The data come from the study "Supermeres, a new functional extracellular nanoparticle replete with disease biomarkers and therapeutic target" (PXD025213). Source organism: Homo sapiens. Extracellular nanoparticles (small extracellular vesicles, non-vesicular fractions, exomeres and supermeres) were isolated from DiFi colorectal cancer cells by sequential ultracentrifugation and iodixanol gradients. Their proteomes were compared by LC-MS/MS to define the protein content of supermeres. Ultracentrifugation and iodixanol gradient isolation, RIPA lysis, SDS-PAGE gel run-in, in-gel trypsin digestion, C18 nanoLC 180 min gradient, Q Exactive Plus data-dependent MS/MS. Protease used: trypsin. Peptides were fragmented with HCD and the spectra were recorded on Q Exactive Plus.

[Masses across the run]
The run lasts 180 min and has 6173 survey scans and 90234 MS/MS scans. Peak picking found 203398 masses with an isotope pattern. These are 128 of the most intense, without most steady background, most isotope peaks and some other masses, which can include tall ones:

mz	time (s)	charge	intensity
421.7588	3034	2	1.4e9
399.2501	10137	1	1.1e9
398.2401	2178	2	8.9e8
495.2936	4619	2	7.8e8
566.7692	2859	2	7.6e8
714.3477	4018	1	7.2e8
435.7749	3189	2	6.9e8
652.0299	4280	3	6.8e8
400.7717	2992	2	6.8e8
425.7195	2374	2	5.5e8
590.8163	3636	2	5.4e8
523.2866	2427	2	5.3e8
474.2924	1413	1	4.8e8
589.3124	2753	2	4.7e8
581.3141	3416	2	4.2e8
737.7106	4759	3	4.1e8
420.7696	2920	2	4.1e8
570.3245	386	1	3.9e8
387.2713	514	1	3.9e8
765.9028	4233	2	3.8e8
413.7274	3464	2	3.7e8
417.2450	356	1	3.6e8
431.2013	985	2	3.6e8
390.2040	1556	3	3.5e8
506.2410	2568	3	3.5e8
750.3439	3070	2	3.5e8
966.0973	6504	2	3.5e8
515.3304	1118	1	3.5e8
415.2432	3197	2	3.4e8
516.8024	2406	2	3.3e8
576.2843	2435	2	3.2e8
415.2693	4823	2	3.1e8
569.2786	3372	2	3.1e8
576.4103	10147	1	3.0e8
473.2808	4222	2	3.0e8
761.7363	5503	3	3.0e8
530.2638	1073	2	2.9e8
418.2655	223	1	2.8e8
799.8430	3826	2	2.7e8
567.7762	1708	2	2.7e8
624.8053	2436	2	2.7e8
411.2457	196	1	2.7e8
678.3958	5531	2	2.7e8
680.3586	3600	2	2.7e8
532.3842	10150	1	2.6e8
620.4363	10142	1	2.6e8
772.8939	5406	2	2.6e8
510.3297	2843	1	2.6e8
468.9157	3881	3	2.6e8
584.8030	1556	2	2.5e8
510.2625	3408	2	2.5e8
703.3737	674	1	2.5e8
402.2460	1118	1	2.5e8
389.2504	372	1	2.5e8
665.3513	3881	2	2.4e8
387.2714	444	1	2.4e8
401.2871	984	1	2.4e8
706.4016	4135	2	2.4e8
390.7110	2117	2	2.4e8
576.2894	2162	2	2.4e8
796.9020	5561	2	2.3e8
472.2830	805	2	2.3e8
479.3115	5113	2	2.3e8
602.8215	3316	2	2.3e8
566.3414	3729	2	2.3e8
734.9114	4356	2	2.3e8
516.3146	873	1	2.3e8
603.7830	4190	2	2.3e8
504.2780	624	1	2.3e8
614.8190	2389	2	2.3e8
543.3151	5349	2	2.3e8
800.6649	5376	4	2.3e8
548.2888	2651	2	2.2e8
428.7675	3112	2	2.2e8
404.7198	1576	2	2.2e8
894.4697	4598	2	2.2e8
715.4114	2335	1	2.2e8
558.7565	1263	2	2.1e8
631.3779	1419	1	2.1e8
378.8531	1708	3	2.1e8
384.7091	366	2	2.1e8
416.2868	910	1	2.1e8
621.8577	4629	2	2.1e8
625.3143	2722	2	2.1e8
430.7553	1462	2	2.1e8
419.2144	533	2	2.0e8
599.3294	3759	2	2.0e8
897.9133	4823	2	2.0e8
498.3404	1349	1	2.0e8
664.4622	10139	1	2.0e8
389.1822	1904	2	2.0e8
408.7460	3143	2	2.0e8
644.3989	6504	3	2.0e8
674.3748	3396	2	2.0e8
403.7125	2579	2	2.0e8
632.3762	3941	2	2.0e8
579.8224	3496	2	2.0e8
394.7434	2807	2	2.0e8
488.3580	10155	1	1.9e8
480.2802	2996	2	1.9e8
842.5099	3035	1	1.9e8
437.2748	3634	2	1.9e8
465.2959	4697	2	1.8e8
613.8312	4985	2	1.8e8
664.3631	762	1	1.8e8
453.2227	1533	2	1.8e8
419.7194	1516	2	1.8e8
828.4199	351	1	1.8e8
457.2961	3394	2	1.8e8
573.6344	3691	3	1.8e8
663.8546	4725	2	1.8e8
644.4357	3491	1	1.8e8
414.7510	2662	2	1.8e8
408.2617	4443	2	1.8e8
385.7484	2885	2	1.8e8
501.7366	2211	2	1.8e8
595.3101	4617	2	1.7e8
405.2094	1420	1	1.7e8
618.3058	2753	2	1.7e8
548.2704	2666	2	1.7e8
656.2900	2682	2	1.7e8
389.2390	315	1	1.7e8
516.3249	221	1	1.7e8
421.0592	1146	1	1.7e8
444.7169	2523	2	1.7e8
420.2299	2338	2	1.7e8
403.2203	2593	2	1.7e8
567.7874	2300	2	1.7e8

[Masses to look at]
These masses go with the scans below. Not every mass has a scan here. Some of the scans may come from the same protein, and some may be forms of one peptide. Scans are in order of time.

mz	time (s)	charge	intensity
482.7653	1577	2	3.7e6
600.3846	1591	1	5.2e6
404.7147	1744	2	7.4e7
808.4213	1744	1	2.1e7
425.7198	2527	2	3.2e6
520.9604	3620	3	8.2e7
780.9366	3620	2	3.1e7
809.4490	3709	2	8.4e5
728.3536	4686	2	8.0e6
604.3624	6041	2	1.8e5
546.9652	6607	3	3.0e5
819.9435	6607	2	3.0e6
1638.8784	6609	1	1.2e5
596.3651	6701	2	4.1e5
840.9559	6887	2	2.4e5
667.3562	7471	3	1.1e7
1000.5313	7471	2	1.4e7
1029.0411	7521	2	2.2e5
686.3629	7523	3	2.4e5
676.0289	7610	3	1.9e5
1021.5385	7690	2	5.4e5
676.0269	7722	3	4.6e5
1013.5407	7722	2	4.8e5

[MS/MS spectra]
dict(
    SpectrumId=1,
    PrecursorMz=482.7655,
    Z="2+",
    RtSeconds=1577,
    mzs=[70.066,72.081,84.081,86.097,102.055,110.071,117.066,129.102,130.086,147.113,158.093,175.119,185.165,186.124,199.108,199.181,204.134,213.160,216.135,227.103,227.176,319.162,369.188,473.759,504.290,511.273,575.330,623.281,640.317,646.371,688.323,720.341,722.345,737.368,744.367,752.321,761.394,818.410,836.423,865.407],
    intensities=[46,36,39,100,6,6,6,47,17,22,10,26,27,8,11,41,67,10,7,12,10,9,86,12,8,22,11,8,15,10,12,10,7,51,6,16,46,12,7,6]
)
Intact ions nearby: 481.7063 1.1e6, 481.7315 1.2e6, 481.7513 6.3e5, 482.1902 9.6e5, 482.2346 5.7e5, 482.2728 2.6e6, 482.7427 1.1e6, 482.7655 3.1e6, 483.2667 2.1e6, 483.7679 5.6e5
Fragment assignments: [(72.081, "immonium V"), (84.081, "immonium K-NH3"), (129.102, "y1-H2O"), (130.086, "y1-NH3"), (147.113, "y1"), (186.124, "y2-H2O"), (204.134, "y2"), (319.162, "y3"), (473.759, "parent-H2O++"), (504.290, "b4"), (575.330, "b5"), (646.371, "b6"), (744.367, "b7-NH3"), (761.394, "b7"), (818.410, "b8")]
Leading candidate: RTFVAADGK - 99%

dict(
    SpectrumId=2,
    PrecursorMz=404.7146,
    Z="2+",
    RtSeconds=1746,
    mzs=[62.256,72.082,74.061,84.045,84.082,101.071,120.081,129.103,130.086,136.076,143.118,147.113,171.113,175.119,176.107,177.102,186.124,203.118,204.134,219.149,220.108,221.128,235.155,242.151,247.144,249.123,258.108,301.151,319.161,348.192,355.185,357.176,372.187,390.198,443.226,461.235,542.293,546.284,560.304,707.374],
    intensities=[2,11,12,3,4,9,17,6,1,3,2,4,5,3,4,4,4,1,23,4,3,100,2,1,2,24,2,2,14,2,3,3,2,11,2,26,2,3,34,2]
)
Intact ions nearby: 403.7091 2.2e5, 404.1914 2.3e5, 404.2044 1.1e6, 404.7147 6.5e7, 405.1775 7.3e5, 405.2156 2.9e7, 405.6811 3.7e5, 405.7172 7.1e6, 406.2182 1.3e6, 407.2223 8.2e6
Compared with scan 1, this peptide measures about 156.10 Da lighter. The peaks in common include scan 1's y1, y2 and y3. Moved by the same mass: that scan's b4 to 348.192 (b3 here).
Fragment assignments: [(72.082, "immonium V"), (74.061, "a1"), (84.082, "immonium K-NH3"), (120.081, "immonium F"), (129.103, "y1-H2O"), (130.086, "y1-NH3"), (143.118, "internal-VA-CO"), (147.113, "y1"), (171.113, "internal-VA"), (186.124, "y2-H2O"), (204.134, "y2"), (219.149, "internal-FV-CO"), (221.128, "a2"), (242.151, "internal-VAA"), (247.144, "internal-FV"), (249.123, "b2"), (258.108, "internal-AAD"), (301.151, "y3-H2O"), (319.161, "y3"), (348.192, "b3"), (357.176, "internal-VAAD"), (372.187, "y4-H2O"), (390.198, "y4"), (443.226, "y5-H2O"), (461.235, "y5"), (542.293, "y6-H2O"), (560.304, "y6"), (707.374, "y7")]
Leading candidate: TFVAADGK - 99%

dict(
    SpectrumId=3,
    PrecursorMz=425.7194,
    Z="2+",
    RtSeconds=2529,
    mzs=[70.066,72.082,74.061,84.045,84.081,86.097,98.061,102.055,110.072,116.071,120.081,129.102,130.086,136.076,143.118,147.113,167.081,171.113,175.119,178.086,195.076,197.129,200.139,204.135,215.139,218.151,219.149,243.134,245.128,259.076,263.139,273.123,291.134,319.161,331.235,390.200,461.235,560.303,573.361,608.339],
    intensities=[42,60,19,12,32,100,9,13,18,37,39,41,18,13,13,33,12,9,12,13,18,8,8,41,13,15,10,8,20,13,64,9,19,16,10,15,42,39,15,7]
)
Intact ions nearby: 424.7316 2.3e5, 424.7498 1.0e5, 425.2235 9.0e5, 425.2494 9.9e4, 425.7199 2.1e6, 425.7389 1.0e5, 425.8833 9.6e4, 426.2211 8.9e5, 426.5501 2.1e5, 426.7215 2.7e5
Relative to scan 2, the neutral mass is about 42.01 Da heavier. Recurring here: that scan's y1, y2, y3 and y6. Shifted by that mass: scan 2's b2 to 291.134, b3 to 390.200.
Fragment assignments: [(72.082, "immonium V"), (74.061, "immonium T"), (84.081, "immonium K-NH3"), (116.071, "a1"), (120.081, "immonium F"), (129.102, "y1-H2O"), (130.086, "y1-NH3"), (143.118, "internal-VA-CO"), (147.113, "y1"), (171.113, "internal-VA"), (204.135, "y2"), (263.139, "a2"), (273.123, "b2-H2O"), (291.134, "b2"), (319.161, "y3"), (390.200, "b3"), (461.235, "b4"), (560.303, "y6")]
Leading candidate: [+42.0106]-TFVAADGK - 80%; another sequence or form - 20%

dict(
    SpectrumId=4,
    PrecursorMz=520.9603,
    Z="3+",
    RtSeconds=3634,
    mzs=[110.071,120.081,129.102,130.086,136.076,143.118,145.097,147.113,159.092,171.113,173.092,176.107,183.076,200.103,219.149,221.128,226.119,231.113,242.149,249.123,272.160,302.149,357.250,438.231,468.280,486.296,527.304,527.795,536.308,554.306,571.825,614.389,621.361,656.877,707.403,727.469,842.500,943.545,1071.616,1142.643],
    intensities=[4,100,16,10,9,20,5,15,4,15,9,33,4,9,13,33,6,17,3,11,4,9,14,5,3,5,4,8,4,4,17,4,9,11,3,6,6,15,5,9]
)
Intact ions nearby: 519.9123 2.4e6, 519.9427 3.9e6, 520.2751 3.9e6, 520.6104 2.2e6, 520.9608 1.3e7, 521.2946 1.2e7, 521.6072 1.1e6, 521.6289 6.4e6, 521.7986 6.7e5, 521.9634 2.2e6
Fragment assignments: [(120.081, "immonium F"), (129.102, "y1-H2O"), (130.086, "y1-NH3"), (143.118, "internal-AV-CO"), (145.097, "internal-TA-CO"), (147.113, "y1"), (171.113, "internal-AV"), (173.092, "internal-TA"), (200.103, "internal-AQ"), (221.128, "a2"), (231.113, "b2-H2O"), (242.149, "internal-AVA"), (249.123, "b2"), (272.160, "internal-TAV"), (302.149, "b3-H2O"), (357.250, "y3"), (468.280, "y4-H2O"), (486.296, "y4"), (527.304, "y9-H2O++"), (527.795, "y9-NH3++"), (536.308, "y9++"), (571.825, "y10++"), (614.389, "y5"), (621.361, "y11++"), (656.877, "y12++"), (707.403, "y13++"), (727.469, "y6"), (842.500, "y7"), (943.545, "y8"), (1071.616, "y9"), (1142.643, "y10")]
Leading candidate: FTAVAQTDLKEPLK - 99%

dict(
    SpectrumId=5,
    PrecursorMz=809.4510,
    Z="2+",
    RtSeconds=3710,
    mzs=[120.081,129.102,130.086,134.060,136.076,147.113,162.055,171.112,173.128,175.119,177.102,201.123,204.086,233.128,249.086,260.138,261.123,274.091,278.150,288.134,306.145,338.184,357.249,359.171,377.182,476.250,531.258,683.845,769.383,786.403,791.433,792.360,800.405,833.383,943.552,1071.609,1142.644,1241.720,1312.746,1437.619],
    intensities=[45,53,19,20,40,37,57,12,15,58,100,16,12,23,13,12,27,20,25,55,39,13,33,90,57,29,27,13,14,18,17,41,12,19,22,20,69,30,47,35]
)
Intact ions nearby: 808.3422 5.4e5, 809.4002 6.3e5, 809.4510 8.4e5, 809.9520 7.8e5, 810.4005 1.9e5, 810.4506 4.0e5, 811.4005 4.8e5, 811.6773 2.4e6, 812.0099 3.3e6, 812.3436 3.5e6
Compared with scan 4, the neutral mass is about 57.03 Da heavier. Shared peaks include that scan's y1, y3, y8, y9 and y10. Moved by the same mass: that scan's b2 to 306.145.
Fragment assignments: [(120.081, "immonium F"), (129.102, "y1-H2O"), (130.086, "y1-NH3"), (147.113, "y1"), (171.112, "internal-AV"), (177.102, "a1"), (278.150, "a2"), (288.134, "b2-H2O"), (306.145, "b2"), (357.249, "y3"), (359.171, "b3-H2O"), (377.182, "b3"), (476.250, "b4"), (943.552, "y8"), (1071.609, "y9"), (1142.644, "y10"), (1241.720, "y11"), (1312.746, "y12")]
Leading candidate: [+57.0215]-FTAVAQTDLKEPLK - 65%; another sequence or form - 35%

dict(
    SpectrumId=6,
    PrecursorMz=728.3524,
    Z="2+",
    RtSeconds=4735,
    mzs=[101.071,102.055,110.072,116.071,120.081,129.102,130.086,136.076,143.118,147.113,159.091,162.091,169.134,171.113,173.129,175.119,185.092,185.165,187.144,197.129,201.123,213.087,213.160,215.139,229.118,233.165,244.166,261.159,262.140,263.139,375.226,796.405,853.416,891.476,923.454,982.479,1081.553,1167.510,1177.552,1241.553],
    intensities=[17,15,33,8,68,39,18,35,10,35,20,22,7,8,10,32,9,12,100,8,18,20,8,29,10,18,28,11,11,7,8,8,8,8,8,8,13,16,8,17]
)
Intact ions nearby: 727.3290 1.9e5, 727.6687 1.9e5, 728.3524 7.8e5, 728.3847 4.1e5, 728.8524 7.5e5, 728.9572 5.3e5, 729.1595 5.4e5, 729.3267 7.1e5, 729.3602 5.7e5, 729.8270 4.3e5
Fragment assignments: [(129.102, "y1-H2O"), (130.086, "y1-NH3"), (147.113, "y1"), (159.091, "immonium W"), (187.144, "a2"), (197.129, "b2-H2O"), (215.139, "b2"), (244.166, "y2"), (853.416, "y7"), (1177.552, "y10-CH4SO"), (1241.553, "y10")]
Leading candidate: TIDSWM[+31.9898]SIM[+15.9949]VPK - 35%; another sequence or form - 65%

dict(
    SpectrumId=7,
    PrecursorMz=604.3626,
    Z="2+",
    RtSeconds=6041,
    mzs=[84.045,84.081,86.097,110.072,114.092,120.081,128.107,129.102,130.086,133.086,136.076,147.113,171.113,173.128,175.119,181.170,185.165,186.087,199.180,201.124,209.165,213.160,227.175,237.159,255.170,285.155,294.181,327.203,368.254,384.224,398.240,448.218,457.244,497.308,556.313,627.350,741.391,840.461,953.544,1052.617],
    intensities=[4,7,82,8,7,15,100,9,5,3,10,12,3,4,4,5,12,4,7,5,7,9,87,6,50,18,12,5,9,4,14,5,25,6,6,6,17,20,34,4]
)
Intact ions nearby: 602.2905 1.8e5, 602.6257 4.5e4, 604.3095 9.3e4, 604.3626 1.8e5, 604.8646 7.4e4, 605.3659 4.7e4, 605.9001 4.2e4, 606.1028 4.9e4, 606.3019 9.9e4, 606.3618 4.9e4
Fragment assignments: [(84.081, "immonium K-NH3"), (86.097, "immonium L/I"), (120.081, "immonium F"), (128.107, "a1"), (129.102, "y1-H2O"), (130.086, "y1-NH3"), (136.076, "immonium Y"), (147.113, "y1"), (171.113, "internal-AV"), (185.165, "internal-VL-CO"), (186.087, "internal-NA"), (213.160, "internal-VL"), (227.175, "a2"), (237.159, "b2-H2O"), (255.170, "b2"), (285.155, "internal-VNA"), (294.181, "y2"), (327.203, "internal-LVN"), (368.254, "b3"), (384.224, "internal-VNAV"), (398.240, "internal-LVNA"), (448.218, "internal-NAVY"), (457.244, "y3"), (556.313, "y4"), (627.350, "y5"), (741.391, "y6"), (840.461, "y7"), (953.544, "y8"), (1052.617, "y9")]
Leading candidate: [+42.0106]-LVLVNAVYFK - 85%; another sequence or form - 15%

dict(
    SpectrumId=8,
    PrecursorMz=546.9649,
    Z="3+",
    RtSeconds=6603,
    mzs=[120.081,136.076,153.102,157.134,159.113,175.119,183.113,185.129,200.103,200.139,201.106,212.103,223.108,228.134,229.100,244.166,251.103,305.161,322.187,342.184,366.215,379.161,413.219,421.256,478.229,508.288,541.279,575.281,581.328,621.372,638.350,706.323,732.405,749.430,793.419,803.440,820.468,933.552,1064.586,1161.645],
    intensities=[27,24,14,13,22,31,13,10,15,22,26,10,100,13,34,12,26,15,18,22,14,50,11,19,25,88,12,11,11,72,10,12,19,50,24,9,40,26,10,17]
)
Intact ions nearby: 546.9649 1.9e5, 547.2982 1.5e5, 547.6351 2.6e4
Fragment assignments: [(120.081, "immonium F"), (136.076, "immonium Y"), (157.134, "internal-LA-CO"), (175.119, "y1"), (185.129, "internal-LA"), (200.103, "internal-AQ"), (200.139, "internal-QV-CO"), (201.106, "internal-PM-CO"), (223.108, "a2"), (228.134, "internal-QV"), (229.100, "internal-PM"), (251.103, "b2"), (305.161, "y2-NH3"), (322.187, "y2"), (342.184, "internal-PML"), (366.215, "y6-H2O++"), (379.161, "b3"), (413.219, "internal-PMLA"), (421.256, "y3"), (478.229, "b4"), (508.288, "y4"), (541.279, "internal-PMLAQ"), (575.281, "b5"), (581.328, "y10++"), (621.372, "y5"), (706.323, "b6"), (732.405, "y6-NH3"), (749.430, "y6"), (803.440, "y7-NH3"), (820.468, "y7"), (933.552, "y8"), (1064.586, "y9"), (1161.645, "y10")]
Leading candidate: SYQVPMLAQLSVFR - 99%

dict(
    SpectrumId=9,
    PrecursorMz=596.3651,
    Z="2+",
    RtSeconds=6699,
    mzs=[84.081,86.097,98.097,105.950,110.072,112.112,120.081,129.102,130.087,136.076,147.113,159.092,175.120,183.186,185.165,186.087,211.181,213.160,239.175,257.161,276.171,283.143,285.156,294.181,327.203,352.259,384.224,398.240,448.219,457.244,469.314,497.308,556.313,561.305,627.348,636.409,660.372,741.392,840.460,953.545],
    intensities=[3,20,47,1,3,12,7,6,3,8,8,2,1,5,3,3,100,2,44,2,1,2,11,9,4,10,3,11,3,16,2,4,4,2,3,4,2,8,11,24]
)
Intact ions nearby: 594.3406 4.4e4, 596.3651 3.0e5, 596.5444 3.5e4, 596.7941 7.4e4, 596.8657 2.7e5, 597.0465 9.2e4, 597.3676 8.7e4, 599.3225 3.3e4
Compared with scan 7, this peptide measures about 16.00 Da lighter. Recurring here: that scan's y1, y2, y3, y4, y5, y6, y7 and y8. Moved by the same mass: that scan's b2 to 239.175, b3 to 352.259.
Fragment assignments: [(84.081, "immonium K-NH3"), (86.097, "immonium L/I"), (112.112, "a1"), (120.081, "immonium F"), (129.102, "y1-H2O"), (130.087, "y1-NH3"), (136.076, "immonium Y"), (147.113, "y1"), (185.165, "internal-VL-CO"), (186.087, "internal-NA"), (211.181, "a2"), (213.160, "internal-VL"), (239.175, "b2"), (276.171, "y2-H2O"), (285.156, "internal-VNA"), (294.181, "y2"), (327.203, "internal-LVN"), (352.259, "b3"), (384.224, "internal-VNAV"), (398.240, "internal-LVNA"), (448.219, "internal-NAVY"), (457.244, "y3"), (556.313, "y4"), (627.348, "y5"), (636.409, "b6"), (741.392, "y6"), (840.460, "y7"), (953.545, "y8")]
Leading candidate: [+26.0157]-LVLVNAVYFK - 85%; another sequence or form - 15%

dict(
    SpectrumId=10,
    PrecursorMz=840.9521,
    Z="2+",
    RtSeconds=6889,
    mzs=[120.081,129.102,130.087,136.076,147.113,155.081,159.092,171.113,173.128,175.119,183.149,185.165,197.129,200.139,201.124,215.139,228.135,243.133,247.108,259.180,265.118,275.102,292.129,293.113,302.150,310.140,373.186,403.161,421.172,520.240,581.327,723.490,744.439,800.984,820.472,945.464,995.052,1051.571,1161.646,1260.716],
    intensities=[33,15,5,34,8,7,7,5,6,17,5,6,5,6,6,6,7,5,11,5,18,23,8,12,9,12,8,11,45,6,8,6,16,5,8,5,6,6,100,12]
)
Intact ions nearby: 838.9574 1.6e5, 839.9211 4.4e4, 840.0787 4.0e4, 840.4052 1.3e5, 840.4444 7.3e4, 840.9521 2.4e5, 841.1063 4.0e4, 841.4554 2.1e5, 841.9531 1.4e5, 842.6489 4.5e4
Fragment assignments: [(120.081, "immonium F"), (136.076, "immonium Y"), (173.128, "internal-LS-CO"), (175.119, "y1"), (197.129, "internal-VP"), (200.139, "internal-QV-CO"), (201.124, "internal-LS"), (228.135, "internal-QV"), (265.118, "a2"), (275.102, "b2-H2O"), (292.129, "internal-YQ"), (293.113, "b2"), (403.161, "b3-H2O"), (421.172, "b3"), (520.240, "b4"), (581.327, "y10++"), (820.472, "y7"), (1161.646, "y10"), (1260.716, "y11")]
Leading candidate: [+42.0106]-SYQVPMLAQLSVFR - 40%; another sequence or form - 60%

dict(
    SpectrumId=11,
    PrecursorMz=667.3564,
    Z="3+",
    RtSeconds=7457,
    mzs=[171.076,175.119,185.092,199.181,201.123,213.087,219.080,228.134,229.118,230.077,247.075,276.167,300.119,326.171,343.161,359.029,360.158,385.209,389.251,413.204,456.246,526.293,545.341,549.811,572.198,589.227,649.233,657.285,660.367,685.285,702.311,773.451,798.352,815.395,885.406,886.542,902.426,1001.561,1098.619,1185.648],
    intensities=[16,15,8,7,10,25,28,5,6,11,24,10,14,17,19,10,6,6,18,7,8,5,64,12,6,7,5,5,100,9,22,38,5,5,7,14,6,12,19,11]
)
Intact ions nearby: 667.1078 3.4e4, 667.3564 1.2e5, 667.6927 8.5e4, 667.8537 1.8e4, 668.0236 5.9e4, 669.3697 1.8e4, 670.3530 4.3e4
Fragment assignments: [(175.119, "y1"), (185.092, "internal-SP"), (201.123, "internal-LS"), (213.087, "internal-PD"), (219.080, "a2"), (228.134, "internal-NL"), (229.118, "internal-ID"), (230.077, "internal-DN"), (247.075, "b2"), (276.167, "y2"), (300.119, "internal-SPD"), (326.171, "internal-PDL"), (343.161, "internal-IDN"), (360.158, "b3"), (385.209, "internal-IDGV"), (389.251, "y3"), (413.204, "internal-LSPD"), (456.246, "internal-IDNL"), (545.341, "y5"), (549.811, "y10++"), (572.198, "b5-NH3"), (589.227, "b5"), (660.367, "y6"), (685.285, "b6-NH3"), (702.311, "b6"), (773.451, "y7"), (815.395, "b7"), (885.406, "b8-NH3"), (886.542, "y8"), (902.426, "b8"), (1001.561, "y9"), (1098.619, "y10"), (1185.648, "y11")]
Leading candidate: DMIDNLLSPDLIDGVLTR - 99%

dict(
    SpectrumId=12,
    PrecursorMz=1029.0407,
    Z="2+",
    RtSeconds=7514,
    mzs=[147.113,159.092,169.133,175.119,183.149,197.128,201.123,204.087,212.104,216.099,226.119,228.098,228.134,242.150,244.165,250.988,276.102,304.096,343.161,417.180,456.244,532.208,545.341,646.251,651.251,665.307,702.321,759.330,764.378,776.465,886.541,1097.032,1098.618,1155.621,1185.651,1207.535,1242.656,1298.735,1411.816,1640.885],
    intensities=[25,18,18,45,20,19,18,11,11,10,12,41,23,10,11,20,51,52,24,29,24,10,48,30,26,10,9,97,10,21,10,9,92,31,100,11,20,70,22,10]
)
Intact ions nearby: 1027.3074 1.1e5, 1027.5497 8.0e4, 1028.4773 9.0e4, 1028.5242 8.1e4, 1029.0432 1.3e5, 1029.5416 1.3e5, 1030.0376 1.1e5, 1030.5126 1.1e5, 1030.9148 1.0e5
Relative to scan 11, this peptide measures about 57.02 Da heavier. The peaks in common include that scan's y1, y5, y8, y10 and y11. Moved by the same mass: scan 11's b2 to 304.096, b3 to 417.180, b5 to 646.251, b6 to 759.330.
Fragment assignments: [(175.119, "y1"), (201.123, "internal-LS"), (228.134, "internal-NL"), (276.102, "a2"), (304.096, "b2"), (343.161, "internal-IDN"), (417.180, "b3"), (456.244, "internal-IDNL"), (532.208, "b4"), (545.341, "y5"), (646.251, "b5"), (759.330, "b6"), (886.541, "y8"), (1098.618, "y10"), (1185.651, "y11"), (1298.735, "y12"), (1411.816, "y13"), (1640.885, "y15")]
Leading candidate: [+57.0215]-DMIDNLLSPDLIDGVLTR - 65%; D[+57.0215]MIDNLLSPDLIDGVLTR - 5%; another sequence or form - 30%

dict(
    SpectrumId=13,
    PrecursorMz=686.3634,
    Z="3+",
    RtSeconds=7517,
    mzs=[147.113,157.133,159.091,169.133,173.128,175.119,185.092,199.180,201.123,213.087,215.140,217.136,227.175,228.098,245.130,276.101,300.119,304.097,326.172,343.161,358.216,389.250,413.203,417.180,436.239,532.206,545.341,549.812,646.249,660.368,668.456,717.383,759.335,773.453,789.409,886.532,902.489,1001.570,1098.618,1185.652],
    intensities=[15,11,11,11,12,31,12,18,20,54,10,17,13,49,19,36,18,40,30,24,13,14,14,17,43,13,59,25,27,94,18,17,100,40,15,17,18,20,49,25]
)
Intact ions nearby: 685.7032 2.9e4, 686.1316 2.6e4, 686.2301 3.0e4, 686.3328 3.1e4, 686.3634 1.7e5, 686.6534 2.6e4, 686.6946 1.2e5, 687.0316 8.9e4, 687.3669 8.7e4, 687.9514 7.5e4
Relative to scan 11, this peptide measures about 57.02 Da heavier. Shared peaks include that scan's y5, y6, y7, y8, y9, y10, y10++ and y11. Shifted by that mass: scan 11's b2 to 304.097, b3 to 417.180, b5 to 646.249, b6 to 759.335.
Fragment assignments: [(173.128, "internal-LS-CO"), (175.119, "y1"), (185.092, "internal-SP"), (199.180, "internal-LL-CO"), (201.123, "internal-LS"), (213.087, "internal-PD"), (215.140, "internal-LT"), (217.136, "internal-MI-CO"), (227.175, "internal-LL"), (245.130, "internal-MI"), (276.101, "a2"), (300.119, "internal-SPD"), (304.097, "b2"), (326.172, "internal-PDL"), (343.161, "internal-IDN"), (389.250, "y3"), (413.203, "internal-LSPD"), (417.180, "b3"), (532.206, "b4"), (545.341, "y5"), (549.812, "y10++"), (646.249, "b5"), (660.368, "y6"), (759.335, "b6"), (773.453, "y7"), (886.532, "y8"), (1001.570, "y9"), (1098.618, "y10"), (1185.652, "y11")]
Leading candidate: [+57.0215]-DMIDNLLSPDLIDGVLTR - 70%; another sequence or form - 30%

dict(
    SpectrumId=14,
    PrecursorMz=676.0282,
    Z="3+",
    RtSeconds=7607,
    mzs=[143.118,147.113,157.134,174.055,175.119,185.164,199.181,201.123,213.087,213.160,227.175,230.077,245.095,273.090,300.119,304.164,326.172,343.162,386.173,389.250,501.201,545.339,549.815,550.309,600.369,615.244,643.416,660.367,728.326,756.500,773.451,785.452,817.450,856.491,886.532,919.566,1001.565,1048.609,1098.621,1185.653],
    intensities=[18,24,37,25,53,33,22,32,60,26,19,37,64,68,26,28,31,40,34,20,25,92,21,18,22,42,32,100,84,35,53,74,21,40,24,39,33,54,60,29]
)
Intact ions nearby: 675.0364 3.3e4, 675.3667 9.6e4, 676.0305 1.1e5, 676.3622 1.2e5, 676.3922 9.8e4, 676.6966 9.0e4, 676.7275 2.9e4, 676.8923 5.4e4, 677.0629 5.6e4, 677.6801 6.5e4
Compared with scan 11, this peptide measures about 26.02 Da heavier. Recurring here: scan 11's y5, y6, y7, y8, y9, y10, y10++ and y11. Shifted by that mass: that scan's b2 to 273.090, b3 to 386.173, b5 to 615.244, b6 to 728.326.
Fragment assignments: [(175.119, "y1"), (185.164, "internal-VL-CO"), (199.181, "internal-LL-CO"), (201.123, "internal-LS"), (213.087, "internal-PD"), (213.160, "internal-VL"), (227.175, "internal-LL"), (230.077, "internal-DN"), (245.095, "a2"), (273.090, "b2"), (300.119, "internal-SPD"), (326.172, "internal-PDL"), (343.162, "internal-IDN"), (386.173, "b3"), (389.250, "y3"), (501.201, "b4"), (545.339, "y5"), (549.815, "y10++"), (615.244, "b5"), (660.367, "y6"), (728.326, "b6"), (773.451, "y7"), (886.532, "y8"), (1001.565, "y9"), (1098.621, "y10"), (1185.653, "y11")]
Leading candidate: [+26.0157]-DMIDNLLSPDLIDGVLTR - 85%; another sequence or form - 15%

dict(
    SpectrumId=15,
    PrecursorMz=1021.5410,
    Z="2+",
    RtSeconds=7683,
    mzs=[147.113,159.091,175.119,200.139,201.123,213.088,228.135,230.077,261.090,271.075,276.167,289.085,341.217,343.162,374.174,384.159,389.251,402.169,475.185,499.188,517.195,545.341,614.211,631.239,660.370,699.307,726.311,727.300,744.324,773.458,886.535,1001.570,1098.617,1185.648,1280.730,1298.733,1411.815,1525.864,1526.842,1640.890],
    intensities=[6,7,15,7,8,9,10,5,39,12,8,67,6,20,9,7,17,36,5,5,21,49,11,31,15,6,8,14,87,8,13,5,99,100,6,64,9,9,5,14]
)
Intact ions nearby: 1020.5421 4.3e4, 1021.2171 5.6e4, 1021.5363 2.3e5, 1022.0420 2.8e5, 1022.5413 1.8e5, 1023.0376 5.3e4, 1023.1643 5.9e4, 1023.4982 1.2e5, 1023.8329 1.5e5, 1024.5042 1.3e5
Against scan 14, the neutral mass is about 16.00 Da heavier. Shared peaks include that scan's y3, y5, y6, y7, y8, y9, y10 and y11. Moved by the same mass: scan 14's b3 to 402.169, b4 to 517.195, b5 to 631.239, b6 to 744.324.
Fragment assignments: [(175.119, "y1"), (200.139, "internal-NL-CO"), (201.123, "internal-LS"), (213.088, "internal-PD"), (228.135, "internal-NL"), (230.077, "internal-DN"), (261.090, "a2"), (271.075, "b2-H2O"), (276.167, "y2"), (289.085, "b2"), (341.217, "internal-NLL"), (343.162, "internal-IDN"), (374.174, "a3"), (384.159, "b3-H2O"), (389.251, "y3"), (402.169, "b3"), (499.188, "b4-H2O"), (517.195, "b4"), (545.341, "y5"), (614.211, "b5-NH3"), (631.239, "b5"), (660.370, "y6"), (726.311, "b6-H2O"), (727.300, "b6-NH3"), (744.324, "b6"), (773.458, "y7"), (886.535, "y8"), (1001.570, "y9"), (1098.617, "y10"), (1185.648, "y11"), (1280.730, "y12-H2O"), (1298.733, "y12"), (1411.815, "y13"), (1525.864, "y14"), (1640.890, "y15")]
Leading candidate: [+26.0157]-DM[+15.9949]IDNLLSPDLIDGVLTR - 65%; another sequence or form - 35%

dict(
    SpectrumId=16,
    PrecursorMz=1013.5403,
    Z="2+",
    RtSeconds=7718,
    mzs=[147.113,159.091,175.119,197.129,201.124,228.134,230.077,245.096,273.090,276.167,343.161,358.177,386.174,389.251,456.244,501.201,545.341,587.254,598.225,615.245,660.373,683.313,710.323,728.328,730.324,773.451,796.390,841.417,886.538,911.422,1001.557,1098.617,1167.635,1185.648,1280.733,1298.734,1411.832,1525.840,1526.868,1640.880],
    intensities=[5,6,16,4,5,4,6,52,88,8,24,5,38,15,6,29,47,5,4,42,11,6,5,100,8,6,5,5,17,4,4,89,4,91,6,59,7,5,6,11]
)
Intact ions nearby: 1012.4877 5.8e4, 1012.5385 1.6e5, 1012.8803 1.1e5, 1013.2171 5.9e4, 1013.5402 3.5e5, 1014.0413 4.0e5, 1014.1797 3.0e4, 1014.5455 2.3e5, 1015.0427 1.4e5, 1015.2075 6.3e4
The same neutral mass as scan 14, at another charge, but 2 min later. The peaks in common include that scan's y3, y5, y6, y7, y8, y9, y10 and y11.
Fragment assignments: [(175.119, "y1"), (201.124, "internal-LS"), (228.134, "internal-NL"), (230.077, "internal-DN"), (245.096, "a2"), (273.090, "b2"), (276.167, "y2"), (343.161, "internal-IDN"), (358.177, "a3"), (386.174, "b3"), (389.251, "y3"), (456.244, "internal-IDNL"), (501.201, "b4"), (545.341, "y5"), (587.254, "a5"), (615.245, "b5"), (660.373, "y6"), (710.323, "b6-H2O"), (728.328, "b6"), (773.451, "y7"), (841.417, "b7"), (886.538, "y8"), (911.422, "b8-NH3"), (1001.557, "y9"), (1098.617, "y10"), (1167.635, "y11-H2O"), (1185.648, "y11"), (1298.734, "y12"), (1640.880, "y15")]
Leading candidate: [+26.0157]-DMIDNLLSPDLIDGVLTR - 90%

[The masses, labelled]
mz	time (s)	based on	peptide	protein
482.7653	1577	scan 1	RTFVAADGK	SERPINE2
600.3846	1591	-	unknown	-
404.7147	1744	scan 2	TFVAADGK	SERPINE2
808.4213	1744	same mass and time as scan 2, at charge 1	TFVAADGK	SERPINE2
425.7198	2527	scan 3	[+42.0106]-TFVAADGK (uncertain)	SERPINE2, if the peptide is right
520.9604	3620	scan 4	FTAVAQTDLKEPLK	SERPINE2
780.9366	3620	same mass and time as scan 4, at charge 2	FTAVAQTDLKEPLK	SERPINE2
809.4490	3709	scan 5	[+57.0215]-FTAVAQTDLKEPLK (uncertain)	SERPINE2, if the peptide is right
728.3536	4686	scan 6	TIDSWM[+31.9898]SIM[+15.9949]VPK (only a guess)	SERPINE2, if the peptide is right
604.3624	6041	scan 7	[+42.0106]-LVLVNAVYFK	SERPINE2 (or a close relative)
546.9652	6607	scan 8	SYQVPMLAQLSVFR	SERPINE2
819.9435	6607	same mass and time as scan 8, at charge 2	SYQVPMLAQLSVFR	SERPINE2
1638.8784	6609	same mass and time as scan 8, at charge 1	SYQVPMLAQLSVFR	SERPINE2
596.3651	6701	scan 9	[+26.0157]-LVLVNAVYFK	SERPINE2 (or a close relative)
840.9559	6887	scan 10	[+42.0106]-SYQVPMLAQLSVFR (only a guess)	SERPINE2, if the peptide is right
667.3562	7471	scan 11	DMIDNLLSPDLIDGVLTR	SERPINE2
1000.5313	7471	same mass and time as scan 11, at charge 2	DMIDNLLSPDLIDGVLTR	SERPINE2
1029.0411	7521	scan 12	[+57.0215]-DMIDNLLSPDLIDGVLTR (uncertain)	SERPINE2, if the peptide is right
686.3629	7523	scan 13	[+57.0215]-DMIDNLLSPDLIDGVLTR (uncertain)	SERPINE2, if the peptide is right
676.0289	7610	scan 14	[+26.0157]-DMIDNLLSPDLIDGVLTR	SERPINE2
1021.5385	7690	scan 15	[+26.0157]-DM[+15.9949]IDNLLSPDLIDGVLTR (uncertain)	SERPINE2, if the peptide is right
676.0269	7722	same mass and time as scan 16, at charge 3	[+26.0157]-DMIDNLLSPDLIDGVLTR	SERPINE2
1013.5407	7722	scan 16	[+26.0157]-DMIDNLLSPDLIDGVLTR	SERPINE2

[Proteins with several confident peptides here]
- Scans 1, 2, 4, 7, 8, 9, 11, 14 and 16: 6 peptides of Glia-derived nexin (SERPINE2, P07093). These scans cover residues 163-190, 205-227 and 296-309 of its 398 residues. 1 of the peptides could also come from a close relative. Scans 3, 5, 6, 10, 12, 13 and 15 may belong here too.